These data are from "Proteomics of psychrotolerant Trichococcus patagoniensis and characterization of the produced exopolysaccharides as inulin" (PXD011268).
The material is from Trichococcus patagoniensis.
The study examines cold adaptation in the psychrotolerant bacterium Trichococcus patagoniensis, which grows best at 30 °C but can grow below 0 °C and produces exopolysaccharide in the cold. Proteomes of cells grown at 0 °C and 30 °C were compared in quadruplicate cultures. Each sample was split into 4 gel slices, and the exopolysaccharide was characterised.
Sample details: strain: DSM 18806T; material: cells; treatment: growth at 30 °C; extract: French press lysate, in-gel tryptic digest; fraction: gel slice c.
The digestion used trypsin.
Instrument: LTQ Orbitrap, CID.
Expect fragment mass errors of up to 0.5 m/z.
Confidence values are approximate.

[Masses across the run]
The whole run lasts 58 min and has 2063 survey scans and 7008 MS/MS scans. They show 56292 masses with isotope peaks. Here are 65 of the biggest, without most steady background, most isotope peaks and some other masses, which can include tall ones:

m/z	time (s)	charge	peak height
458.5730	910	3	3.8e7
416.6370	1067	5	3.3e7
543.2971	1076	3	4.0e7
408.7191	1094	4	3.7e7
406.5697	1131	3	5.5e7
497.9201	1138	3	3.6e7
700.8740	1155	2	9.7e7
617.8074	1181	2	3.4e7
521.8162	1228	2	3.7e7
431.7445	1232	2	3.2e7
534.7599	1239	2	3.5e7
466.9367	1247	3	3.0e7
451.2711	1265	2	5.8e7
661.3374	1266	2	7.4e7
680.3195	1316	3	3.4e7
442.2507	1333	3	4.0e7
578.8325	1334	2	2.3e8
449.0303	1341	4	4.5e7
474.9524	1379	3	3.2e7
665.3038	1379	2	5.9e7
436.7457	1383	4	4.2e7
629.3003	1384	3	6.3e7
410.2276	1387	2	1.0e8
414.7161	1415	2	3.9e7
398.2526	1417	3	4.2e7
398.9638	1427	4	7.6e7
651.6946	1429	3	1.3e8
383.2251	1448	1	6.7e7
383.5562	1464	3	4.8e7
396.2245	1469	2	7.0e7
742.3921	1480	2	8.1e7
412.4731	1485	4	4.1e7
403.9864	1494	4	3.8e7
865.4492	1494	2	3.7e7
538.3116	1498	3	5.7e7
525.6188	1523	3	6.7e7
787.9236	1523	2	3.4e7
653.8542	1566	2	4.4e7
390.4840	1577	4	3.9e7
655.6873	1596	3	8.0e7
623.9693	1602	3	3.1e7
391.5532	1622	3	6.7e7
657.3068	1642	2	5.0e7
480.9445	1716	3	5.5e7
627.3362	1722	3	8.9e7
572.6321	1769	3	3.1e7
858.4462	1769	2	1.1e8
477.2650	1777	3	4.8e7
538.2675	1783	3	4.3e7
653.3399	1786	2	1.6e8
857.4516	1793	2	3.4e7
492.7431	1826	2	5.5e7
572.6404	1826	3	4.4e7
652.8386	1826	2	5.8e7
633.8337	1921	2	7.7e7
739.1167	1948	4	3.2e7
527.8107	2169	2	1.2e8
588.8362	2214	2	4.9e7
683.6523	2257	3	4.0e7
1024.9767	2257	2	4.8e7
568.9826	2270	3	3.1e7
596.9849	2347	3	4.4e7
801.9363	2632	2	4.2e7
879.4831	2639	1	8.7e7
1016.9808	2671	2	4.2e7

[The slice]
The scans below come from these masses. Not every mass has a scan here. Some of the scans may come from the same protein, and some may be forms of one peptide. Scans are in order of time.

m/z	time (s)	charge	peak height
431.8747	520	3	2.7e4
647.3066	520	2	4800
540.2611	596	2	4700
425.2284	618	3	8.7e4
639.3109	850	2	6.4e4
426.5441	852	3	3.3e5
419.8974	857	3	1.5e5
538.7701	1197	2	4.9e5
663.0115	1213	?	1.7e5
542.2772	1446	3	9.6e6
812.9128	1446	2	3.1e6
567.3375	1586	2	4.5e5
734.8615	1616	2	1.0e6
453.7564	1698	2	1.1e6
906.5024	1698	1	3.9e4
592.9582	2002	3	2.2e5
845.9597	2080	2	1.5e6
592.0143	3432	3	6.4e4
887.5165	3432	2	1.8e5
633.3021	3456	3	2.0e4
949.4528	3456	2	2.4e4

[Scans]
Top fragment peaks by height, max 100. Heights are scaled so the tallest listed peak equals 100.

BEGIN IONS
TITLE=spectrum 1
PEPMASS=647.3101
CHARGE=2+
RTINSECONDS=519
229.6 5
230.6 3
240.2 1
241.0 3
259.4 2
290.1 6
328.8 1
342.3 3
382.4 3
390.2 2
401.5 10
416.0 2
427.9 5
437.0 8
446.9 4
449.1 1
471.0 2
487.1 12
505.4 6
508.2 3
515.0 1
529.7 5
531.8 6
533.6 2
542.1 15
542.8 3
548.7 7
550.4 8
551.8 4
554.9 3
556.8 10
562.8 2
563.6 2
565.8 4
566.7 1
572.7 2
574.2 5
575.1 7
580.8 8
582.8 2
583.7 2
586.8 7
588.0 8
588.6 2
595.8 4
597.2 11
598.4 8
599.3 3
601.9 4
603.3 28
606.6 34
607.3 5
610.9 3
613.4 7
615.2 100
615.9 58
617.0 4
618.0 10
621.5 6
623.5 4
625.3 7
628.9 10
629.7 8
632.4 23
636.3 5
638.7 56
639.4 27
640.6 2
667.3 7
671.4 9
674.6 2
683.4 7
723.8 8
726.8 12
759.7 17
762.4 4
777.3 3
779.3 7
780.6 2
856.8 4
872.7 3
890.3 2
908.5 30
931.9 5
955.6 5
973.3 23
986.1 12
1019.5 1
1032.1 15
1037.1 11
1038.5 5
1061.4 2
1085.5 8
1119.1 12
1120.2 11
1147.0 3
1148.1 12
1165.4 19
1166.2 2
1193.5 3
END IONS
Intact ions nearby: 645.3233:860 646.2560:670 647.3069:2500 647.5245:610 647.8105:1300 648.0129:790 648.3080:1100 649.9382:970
Candidate: KQEETQM(ox)LDR (99%)
From: Uncharacterized protein YacL (C8U37_11172, A0A2T5IJJ4)
Peak labels: y8 (1037.1); y9 (1165.4); b4 (515.0); b5 (615.9); b9 (1119.1); b8-H2O (986.1); a4 (487.1); b5 M+1 (617.0); b9 M+1 (1120.2)

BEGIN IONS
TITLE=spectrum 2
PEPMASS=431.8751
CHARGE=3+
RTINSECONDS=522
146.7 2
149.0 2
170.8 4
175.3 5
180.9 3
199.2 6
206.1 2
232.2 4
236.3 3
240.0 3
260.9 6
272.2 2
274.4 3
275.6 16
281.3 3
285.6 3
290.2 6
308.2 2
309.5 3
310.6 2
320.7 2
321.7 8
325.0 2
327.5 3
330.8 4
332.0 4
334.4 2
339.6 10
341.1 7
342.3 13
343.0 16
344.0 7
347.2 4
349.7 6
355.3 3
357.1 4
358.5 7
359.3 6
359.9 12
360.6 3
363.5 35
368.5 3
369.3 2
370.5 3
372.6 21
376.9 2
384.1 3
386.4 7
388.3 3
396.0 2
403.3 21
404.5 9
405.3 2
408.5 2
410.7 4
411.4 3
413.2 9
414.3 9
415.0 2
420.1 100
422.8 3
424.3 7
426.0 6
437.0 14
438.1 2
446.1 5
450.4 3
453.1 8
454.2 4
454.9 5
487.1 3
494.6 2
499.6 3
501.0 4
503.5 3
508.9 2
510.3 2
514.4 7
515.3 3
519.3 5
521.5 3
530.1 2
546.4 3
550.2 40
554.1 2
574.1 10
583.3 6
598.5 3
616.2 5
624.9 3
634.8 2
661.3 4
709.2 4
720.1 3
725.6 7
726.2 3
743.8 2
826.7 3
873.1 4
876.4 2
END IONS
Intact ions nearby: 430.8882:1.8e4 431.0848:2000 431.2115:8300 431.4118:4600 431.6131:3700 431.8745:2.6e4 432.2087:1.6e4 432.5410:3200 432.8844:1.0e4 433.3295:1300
Candidate: KQEETQM(ox)LDR (99%)
From: Uncharacterized protein YacL (C8U37_11172, A0A2T5IJJ4)
Peak labels: y2 (290.2); y3 (403.3); y4 (550.2); y4++ (275.6); y5++ (339.6); b6++ (372.6)

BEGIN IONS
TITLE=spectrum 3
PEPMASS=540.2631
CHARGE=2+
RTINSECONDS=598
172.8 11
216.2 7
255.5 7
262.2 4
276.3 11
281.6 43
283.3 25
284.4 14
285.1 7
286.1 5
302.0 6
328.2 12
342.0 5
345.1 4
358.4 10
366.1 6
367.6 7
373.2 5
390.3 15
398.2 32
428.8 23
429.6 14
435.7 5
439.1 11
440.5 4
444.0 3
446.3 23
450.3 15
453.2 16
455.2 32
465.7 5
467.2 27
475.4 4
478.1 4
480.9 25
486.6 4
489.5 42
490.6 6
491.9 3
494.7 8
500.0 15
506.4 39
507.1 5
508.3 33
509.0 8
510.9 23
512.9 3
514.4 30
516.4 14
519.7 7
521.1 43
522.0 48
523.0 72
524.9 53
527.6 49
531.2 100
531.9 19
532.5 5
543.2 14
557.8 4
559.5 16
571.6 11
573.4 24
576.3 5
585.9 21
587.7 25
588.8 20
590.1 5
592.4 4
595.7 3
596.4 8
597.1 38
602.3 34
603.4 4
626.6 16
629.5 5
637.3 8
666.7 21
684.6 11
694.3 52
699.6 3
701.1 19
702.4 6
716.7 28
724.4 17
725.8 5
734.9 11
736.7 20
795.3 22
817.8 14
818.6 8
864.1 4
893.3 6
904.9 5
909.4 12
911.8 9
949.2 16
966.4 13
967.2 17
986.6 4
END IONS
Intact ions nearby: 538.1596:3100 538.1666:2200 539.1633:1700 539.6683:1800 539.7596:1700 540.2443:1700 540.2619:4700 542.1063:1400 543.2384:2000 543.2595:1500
Candidate: LGNTGM(ox)EVSR (95%)
From: Aryl-alcohol dehydrogenase-like predicted oxidoreductase (C8U37_1173, A0A2T5IEZ5)
Peak labels: y2 (262.2); y5 (637.3); y6 (694.3); y7 (795.3); y7++ (398.2); y8 (909.4); y8++ (455.2); y9 (966.4); b3 (285.1); b8 (818.6); prec-H2O++ (531.2)

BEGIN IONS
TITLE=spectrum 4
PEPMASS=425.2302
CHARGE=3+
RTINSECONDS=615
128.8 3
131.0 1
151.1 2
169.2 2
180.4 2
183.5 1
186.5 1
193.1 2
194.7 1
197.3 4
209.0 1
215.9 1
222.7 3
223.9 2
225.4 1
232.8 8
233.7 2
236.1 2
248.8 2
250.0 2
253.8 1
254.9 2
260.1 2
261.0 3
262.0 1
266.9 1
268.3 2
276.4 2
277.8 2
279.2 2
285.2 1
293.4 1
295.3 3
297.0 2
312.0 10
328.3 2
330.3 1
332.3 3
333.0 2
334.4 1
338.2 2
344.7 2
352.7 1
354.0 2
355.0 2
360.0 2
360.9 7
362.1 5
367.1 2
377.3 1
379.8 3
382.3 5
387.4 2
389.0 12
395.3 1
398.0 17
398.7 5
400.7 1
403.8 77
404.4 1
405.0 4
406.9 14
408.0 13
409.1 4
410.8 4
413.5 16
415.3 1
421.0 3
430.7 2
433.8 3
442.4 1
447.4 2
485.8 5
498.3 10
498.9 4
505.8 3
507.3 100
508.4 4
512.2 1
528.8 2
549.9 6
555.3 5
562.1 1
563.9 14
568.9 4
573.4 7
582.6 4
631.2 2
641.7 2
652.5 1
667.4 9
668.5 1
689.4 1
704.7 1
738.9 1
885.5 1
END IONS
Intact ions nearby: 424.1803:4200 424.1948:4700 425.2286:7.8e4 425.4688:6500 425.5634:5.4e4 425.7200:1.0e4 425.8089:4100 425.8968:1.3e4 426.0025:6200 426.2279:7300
Candidate: M(ox)IFAKPAHSQK (99%)
From: Uncharacterized protein YacL (C8U37_11172, A0A2T5IJJ4)
Peak labels: y6 (667.4); y7++ (398.0); y8++ (433.8); y9++ (507.3); y10++ (563.9); b2 (261.0); y9-H2O++ (498.3); y6 M+1 (668.5)

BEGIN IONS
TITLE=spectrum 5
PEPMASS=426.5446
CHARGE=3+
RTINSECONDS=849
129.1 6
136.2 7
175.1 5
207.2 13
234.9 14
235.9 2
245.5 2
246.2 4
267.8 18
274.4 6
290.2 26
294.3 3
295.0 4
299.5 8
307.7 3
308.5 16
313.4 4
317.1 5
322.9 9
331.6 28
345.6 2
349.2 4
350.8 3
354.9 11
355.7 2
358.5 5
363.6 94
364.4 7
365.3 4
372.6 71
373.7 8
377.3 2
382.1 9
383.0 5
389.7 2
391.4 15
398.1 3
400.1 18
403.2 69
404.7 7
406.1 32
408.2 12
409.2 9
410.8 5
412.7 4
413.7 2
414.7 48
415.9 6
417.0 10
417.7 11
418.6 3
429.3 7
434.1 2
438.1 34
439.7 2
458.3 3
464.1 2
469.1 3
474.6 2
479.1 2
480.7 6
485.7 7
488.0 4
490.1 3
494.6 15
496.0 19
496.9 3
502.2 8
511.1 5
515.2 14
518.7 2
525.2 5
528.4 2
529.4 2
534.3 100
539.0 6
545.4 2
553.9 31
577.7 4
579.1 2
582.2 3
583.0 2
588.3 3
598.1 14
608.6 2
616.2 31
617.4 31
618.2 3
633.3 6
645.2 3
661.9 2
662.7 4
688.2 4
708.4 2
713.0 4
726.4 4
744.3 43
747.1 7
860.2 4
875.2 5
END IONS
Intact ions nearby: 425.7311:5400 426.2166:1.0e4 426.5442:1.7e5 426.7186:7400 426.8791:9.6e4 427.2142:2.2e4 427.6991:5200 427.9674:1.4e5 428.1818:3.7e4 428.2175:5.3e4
Against scan 2, the neutral mass is about 15.99 Da lighter. The peaks in common include that scan's b6++, y2 and y3. Shifted by that mass, divided by the ion's charge: that scan's y4 to 534.3, y4++ to 267.8, y5++ to 331.6.
Candidate: KQEETQMLDR (99%)
From: Uncharacterized protein YacL (C8U37_11172, A0A2T5IJJ4)
Peak labels: y1 (175.1); y2 (290.2); y3 (403.2); y4 (534.3); y4++ (267.8); y5++ (331.6); y6++ (382.1); b4 (515.2); b5 (616.2); b5++ (308.5); b6 (744.3); b6++ (372.6); b7++ (438.1); b8++ (494.6); y5-H2O++ (322.9)

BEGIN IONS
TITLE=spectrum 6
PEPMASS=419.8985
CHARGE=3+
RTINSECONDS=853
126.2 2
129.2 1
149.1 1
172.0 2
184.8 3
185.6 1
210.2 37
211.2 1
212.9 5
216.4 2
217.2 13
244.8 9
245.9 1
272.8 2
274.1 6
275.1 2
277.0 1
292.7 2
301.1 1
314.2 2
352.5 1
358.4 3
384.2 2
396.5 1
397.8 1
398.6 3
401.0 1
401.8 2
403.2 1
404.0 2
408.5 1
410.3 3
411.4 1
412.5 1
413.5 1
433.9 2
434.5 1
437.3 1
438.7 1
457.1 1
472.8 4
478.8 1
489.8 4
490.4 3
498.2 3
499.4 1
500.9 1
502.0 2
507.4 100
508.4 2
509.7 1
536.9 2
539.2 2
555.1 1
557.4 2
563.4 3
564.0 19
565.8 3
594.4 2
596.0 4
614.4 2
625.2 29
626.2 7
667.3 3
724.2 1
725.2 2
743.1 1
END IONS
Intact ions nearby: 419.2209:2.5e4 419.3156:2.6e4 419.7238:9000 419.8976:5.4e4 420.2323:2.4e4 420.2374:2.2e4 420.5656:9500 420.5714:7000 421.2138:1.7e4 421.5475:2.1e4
Compared with scan 4, the neutral mass is about 16.00 Da lighter. Recurring here: that scan's y6, y9++ and y10++.
Candidate: MIFAKPAHSQK (99%)
From: Uncharacterized protein YacL (C8U37_11172, A0A2T5IJJ4)
Peak labels: y6 (667.3); y7++ (398.6); y9++ (507.4); y10++ (564.0); a2 (217.2)

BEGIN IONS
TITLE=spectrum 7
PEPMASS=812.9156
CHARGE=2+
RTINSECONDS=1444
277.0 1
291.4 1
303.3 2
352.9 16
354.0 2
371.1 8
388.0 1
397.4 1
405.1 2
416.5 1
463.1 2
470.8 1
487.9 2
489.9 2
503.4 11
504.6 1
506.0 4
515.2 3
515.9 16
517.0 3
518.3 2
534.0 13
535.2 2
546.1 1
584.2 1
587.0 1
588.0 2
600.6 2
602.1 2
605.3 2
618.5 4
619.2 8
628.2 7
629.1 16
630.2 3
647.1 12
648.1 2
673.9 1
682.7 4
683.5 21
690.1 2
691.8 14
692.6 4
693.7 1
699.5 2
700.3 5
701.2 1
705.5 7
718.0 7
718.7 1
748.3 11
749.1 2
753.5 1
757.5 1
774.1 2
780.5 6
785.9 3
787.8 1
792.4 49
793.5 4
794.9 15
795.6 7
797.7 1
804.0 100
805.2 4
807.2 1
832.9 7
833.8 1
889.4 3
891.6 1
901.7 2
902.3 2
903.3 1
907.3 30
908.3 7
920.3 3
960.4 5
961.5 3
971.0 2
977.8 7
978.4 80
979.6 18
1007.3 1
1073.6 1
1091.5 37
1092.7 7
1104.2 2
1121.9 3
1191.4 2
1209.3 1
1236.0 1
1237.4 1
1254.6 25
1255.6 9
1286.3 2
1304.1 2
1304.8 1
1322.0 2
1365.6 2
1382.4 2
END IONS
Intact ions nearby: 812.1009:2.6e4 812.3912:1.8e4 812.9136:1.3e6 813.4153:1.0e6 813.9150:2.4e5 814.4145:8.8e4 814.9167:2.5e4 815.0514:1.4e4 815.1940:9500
Candidate: ELQYIADSSDSLKR (99%)
From: Uncharacterized protein YacL (C8U37_11172, A0A2T5IJJ4)
Peak labels: y4 (503.4); y5 (618.5); y6 (705.5); y7 (792.4); y8 (907.3); y9 (978.4); y10 (1091.5); y11 (1254.6); y12++ (691.8); y13++ (748.3); b3 (371.1); b4 (534.0); b5 (647.1); b8 (920.3); y8-H2O (889.4); y9-H2O (960.4); b3-H2O (352.9); b5-H2O (629.1); b6-H2O (700.3); b8-H2O (902.3); a5 (619.2); prec-H2O++ (804.0); b3-H2O M+1 (354.0); y4 M+1 (504.6); b5 M+1 (648.1); b6-H2O M+1 (701.2); y7 M+1 (793.5); y8 M+1 (908.3); y9 M+1 (979.6); y10 M+1 (1092.7); y11 M+1 (1255.6)

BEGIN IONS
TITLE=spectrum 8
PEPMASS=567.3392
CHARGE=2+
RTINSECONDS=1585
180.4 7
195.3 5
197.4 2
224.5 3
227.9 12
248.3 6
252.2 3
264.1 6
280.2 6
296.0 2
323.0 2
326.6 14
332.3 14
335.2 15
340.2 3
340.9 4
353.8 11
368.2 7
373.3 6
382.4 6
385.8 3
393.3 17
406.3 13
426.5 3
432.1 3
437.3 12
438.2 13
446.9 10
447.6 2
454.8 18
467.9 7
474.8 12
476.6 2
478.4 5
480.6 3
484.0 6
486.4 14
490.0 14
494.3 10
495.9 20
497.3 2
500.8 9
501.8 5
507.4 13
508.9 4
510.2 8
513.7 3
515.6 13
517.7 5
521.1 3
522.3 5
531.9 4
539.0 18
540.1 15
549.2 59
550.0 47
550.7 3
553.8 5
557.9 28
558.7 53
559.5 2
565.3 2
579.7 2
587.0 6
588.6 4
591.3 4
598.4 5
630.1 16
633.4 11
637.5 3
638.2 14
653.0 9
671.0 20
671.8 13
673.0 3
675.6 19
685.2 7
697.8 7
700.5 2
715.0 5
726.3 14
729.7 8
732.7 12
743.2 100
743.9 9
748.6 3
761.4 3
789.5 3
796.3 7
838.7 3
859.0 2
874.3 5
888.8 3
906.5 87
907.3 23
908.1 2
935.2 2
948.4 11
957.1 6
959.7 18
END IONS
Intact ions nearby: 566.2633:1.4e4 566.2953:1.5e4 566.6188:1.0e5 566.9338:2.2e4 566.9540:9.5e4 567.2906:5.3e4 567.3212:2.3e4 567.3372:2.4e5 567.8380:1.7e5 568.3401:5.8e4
Candidate: VKGTDFIVVR (99%)
From: 3-isopropylmalate dehydrogenase (leuB, A0A2T5IAW4)
Peak labels: y3 (373.3); y4 (486.4); y5 (633.4); y6 (748.6); y8 (906.5); b7 (761.4); b9 (959.7); b4-H2O (368.2); prec-H2O++ (558.7); y8 M+1 (907.3)

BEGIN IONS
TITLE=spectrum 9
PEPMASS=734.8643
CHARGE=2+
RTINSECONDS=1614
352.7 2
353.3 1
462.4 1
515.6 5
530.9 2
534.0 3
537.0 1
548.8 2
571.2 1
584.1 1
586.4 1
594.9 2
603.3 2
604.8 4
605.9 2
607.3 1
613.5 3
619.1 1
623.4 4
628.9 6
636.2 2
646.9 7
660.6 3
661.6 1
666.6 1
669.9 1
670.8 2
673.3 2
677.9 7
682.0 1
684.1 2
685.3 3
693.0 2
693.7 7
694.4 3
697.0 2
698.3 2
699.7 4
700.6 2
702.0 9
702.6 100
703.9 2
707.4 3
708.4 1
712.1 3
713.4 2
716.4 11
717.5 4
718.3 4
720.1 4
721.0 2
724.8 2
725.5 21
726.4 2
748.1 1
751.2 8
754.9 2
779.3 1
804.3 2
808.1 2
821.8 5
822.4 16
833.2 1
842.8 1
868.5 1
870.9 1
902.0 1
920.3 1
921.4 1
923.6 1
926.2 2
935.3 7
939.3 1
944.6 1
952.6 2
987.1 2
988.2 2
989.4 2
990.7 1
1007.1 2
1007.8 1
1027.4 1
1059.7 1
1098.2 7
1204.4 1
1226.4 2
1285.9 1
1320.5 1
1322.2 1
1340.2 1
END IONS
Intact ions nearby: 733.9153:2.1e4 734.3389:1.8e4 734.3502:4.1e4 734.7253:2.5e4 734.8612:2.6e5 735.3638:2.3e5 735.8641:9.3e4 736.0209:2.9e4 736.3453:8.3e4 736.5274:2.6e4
Relative to scan 7, this peptide measures about 156.10 Da lighter. Shared peaks include scan 7's b4. Shifted by that mass: scan 7's y7 to 636.2 (y6 here), y8 to 751.2 (y7 here), y9 to 822.4 (y8 here), y10 to 935.3 (y9 here).
Candidate: ELQYIADSSDSLK (99%)
From: Uncharacterized protein YacL (C8U37_11172, A0A2T5IJJ4)
Peak labels: y6 (636.2); y7 (751.2); y8 (822.4); y9 (935.3); b4 (534.0); y8-H2O (804.3); prec-H2O++ (725.5)

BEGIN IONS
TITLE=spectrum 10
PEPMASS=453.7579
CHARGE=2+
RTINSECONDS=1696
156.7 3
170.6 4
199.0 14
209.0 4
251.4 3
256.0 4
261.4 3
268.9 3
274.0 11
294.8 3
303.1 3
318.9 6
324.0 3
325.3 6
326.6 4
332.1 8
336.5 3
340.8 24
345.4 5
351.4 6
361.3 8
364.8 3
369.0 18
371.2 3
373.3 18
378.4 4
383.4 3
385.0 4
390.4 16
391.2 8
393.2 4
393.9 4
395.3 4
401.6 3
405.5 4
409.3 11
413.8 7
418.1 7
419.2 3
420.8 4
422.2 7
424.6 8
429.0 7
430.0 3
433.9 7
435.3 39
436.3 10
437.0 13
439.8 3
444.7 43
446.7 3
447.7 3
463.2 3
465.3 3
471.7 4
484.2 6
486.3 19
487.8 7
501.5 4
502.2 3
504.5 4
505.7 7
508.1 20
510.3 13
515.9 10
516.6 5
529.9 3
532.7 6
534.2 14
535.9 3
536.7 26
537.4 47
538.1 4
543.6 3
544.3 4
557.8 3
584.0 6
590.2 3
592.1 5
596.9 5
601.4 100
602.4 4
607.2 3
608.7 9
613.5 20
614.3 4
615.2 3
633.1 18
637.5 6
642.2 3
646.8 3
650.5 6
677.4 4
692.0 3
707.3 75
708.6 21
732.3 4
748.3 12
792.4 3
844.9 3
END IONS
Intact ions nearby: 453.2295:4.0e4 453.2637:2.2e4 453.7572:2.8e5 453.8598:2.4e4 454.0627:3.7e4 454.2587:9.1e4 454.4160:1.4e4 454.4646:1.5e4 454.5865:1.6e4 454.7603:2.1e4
Relative to scan 8, this peptide measures about 227.16 Da lighter. The peaks in common include that scan's y3, y4 and y6. Shifted by that mass: that scan's b7 to 534.2 (b5 here), b9 to 732.3 (b7 here).
Candidate: GTDFIVVR (90%)
From: 3-isopropylmalate dehydrogenase (leuB, A0A2T5IAW4)
Peak labels: y3 (373.3); y4 (486.3); y6 (748.3); b5 (534.2); b7 (732.3); b3 or y2 (274.0); b6 or y5 (633.1); prec-H2O++ (444.7)

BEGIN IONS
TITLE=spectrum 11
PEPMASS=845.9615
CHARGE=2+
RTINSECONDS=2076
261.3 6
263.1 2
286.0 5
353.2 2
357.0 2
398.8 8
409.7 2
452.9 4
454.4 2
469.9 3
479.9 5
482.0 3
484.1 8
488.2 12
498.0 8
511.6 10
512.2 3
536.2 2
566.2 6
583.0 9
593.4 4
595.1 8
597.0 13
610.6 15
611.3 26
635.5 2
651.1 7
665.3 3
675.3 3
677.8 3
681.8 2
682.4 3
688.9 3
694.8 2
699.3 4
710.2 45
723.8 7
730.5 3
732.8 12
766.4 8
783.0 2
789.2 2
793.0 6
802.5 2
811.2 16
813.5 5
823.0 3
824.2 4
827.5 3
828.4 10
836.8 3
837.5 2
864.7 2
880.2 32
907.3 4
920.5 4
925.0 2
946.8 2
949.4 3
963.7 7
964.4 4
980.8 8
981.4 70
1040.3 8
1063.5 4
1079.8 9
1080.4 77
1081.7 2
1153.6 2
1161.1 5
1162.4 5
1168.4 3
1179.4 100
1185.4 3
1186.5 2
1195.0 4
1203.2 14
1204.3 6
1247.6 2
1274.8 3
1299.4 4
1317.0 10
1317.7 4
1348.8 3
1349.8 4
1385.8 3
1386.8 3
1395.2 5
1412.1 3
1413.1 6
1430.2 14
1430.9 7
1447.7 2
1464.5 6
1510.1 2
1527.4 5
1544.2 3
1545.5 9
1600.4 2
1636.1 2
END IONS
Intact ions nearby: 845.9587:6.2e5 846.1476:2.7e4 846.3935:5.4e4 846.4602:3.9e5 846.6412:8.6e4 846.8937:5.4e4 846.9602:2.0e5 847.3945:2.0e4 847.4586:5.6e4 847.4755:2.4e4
Candidate: LIDGIVVTNDYNLNK (99%)
From: Uncharacterized protein YacL (C8U37_11172, A0A2T5IJJ4)
Peak labels: y4 (488.2); y5 (651.1); y6 (766.4); y7 (880.2); y8 (981.4); y9 (1080.4); y10 (1179.4); y13 (1464.5); y13++ (732.8); b4 (398.8); b5 (512.2); b6 (611.3); b7 (710.2); b8 (811.2); b10 (1040.3); b11 (1203.2); b12 (1317.7); y3-NH3 (357.0); y10-NH3 (1162.4); b9-H2O (907.3); b11-H2O (1185.4); a5 (484.1); b11 M+1 (1204.3)

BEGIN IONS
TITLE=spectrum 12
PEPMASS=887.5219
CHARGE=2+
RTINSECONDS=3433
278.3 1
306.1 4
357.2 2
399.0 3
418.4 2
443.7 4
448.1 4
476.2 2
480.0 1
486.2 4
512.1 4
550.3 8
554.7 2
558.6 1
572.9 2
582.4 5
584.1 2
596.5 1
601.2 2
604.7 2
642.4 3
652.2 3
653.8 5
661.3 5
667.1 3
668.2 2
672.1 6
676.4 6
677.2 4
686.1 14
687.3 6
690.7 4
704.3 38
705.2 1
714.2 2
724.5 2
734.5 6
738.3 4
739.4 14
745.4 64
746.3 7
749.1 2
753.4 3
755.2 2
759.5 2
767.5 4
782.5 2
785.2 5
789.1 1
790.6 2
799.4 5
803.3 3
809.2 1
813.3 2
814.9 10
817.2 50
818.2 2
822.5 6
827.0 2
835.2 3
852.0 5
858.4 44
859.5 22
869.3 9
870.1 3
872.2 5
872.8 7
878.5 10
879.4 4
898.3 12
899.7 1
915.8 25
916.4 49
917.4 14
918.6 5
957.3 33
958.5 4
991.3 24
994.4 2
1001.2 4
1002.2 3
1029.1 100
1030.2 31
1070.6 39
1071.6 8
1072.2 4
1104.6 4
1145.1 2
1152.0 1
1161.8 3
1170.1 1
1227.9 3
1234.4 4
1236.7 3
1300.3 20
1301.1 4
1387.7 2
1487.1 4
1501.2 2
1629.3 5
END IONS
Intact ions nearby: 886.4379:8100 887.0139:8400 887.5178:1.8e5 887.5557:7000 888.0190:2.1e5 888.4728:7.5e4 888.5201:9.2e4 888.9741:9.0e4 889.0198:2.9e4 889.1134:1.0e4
Candidate: TGFLEGVIVIPNFVLR (99%)
From: Uncharacterized protein YacL (C8U37_11172, A0A2T5IJJ4)
Peak labels: y6 (745.4); y7 (858.4); y8 (957.3); y9 (1070.6); b3 (306.1); b7 (704.3); b8 (817.2); b9 (916.4); b13 (1387.7); b9-H2O (898.3); prec-H2O++ (878.5); b7 M+1 (705.2); y6 M+1 (746.3); b8 M+1 (818.2); y7 M+1 (859.5); b9 M+1 (917.4); y8 M+1 (958.5); y9 M+1 (1071.6)

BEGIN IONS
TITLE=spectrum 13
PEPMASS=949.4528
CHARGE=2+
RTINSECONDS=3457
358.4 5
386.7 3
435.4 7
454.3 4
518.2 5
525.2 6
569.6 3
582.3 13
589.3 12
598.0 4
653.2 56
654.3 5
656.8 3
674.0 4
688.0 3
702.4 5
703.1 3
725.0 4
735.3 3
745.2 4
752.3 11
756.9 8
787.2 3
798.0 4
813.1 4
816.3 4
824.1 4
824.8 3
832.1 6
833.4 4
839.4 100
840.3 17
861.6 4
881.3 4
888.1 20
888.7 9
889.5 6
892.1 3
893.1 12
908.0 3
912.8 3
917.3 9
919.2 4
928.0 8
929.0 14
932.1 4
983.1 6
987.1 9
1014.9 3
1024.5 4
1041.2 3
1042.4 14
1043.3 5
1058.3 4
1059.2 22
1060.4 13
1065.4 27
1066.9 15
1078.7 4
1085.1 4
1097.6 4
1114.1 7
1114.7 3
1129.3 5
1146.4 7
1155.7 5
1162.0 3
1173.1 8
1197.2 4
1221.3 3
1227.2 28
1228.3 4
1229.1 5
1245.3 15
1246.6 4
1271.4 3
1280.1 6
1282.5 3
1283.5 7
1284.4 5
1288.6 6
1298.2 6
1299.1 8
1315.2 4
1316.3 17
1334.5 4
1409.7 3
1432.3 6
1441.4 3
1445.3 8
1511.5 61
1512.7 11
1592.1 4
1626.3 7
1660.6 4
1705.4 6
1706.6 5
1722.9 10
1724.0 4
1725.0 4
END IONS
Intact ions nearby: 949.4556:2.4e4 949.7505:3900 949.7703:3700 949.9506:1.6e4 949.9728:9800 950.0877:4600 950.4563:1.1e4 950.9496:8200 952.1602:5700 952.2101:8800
Candidate: NSANPMSMILSVAM(ox)M(ox)LR (99%)
From: 3-isopropylmalate dehydrogenase (leuB, A0A2T5IAW4)
Peak labels: y4 (582.3); y5 (653.2); y6 (752.3); y7 (839.4); y9 (1065.4); y11 (1283.5); y13 (1511.5); b10 (1059.2); b11 (1146.4); b12 (1245.3); b13 (1316.3); b6-NH3 (598.0); b10-H2O (1041.2); b10-NH3 (1042.4); b11-NH3 (1129.3); b14-H2O (1445.3); a7 (674.0); y5 M+1 (654.3); y7 M+1 (840.3); b10-NH3 M+1 (1043.3); y11 M+1 (1284.4)

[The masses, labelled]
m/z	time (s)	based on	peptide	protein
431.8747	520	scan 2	KQEETQM(ox)LDR	Uncharacterized protein YacL (A0A2T5IJJ4)
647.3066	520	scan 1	KQEETQM(ox)LDR	Uncharacterized protein YacL (A0A2T5IJJ4)
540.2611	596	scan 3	LGNTGM(ox)EVSR	Aryl-alcohol dehydrogenase-like predicted oxidoreductase (A0A2T5IEZ5)
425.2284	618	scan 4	M(ox)IFAKPAHSQK	Uncharacterized protein YacL (A0A2T5IJJ4)
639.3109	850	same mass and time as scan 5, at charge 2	KQEETQMLDR	Uncharacterized protein YacL (A0A2T5IJJ4)
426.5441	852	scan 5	KQEETQMLDR	Uncharacterized protein YacL (A0A2T5IJJ4)
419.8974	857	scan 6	MIFAKPAHSQK	Uncharacterized protein YacL (A0A2T5IJJ4)
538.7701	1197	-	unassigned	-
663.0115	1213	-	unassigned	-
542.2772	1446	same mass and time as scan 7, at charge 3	ELQYIADSSDSLKR	Uncharacterized protein YacL (A0A2T5IJJ4)
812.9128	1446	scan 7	ELQYIADSSDSLKR	Uncharacterized protein YacL (A0A2T5IJJ4)
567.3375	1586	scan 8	VKGTDFIVVR	leuB
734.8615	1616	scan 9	ELQYIADSSDSLK	Uncharacterized protein YacL (A0A2T5IJJ4)
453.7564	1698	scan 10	GTDFIVVR	leuB
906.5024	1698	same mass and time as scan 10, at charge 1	GTDFIVVR	leuB
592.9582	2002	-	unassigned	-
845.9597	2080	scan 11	LIDGIVVTNDYNLNK	Uncharacterized protein YacL (A0A2T5IJJ4)
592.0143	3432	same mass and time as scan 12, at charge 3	TGFLEGVIVIPNFVLR	Uncharacterized protein YacL (A0A2T5IJJ4)
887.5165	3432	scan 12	TGFLEGVIVIPNFVLR	Uncharacterized protein YacL (A0A2T5IJJ4)
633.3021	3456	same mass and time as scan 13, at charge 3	NSANPMSMILSVAM(ox)M(ox)LR	leuB
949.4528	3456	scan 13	NSANPMSMILSVAM(ox)M(ox)LR	leuB

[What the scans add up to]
- Scans 1, 2, 4, 5, 6, 7, 9, 11 and 12: 6 peptides of Uncharacterized protein YacL (C8U37_11172, A0A2T5IJJ4). These scans cover residues 146-155, 183-212, 256-270 and 351-361 of its 364 residues.
- Scans 8, 10 and 13: 3 peptides of 3-isopropylmalate dehydrogenase (leuB, A0A2T5IAW4). These scans cover residues 123-132 and 284-300 of its 348 residues.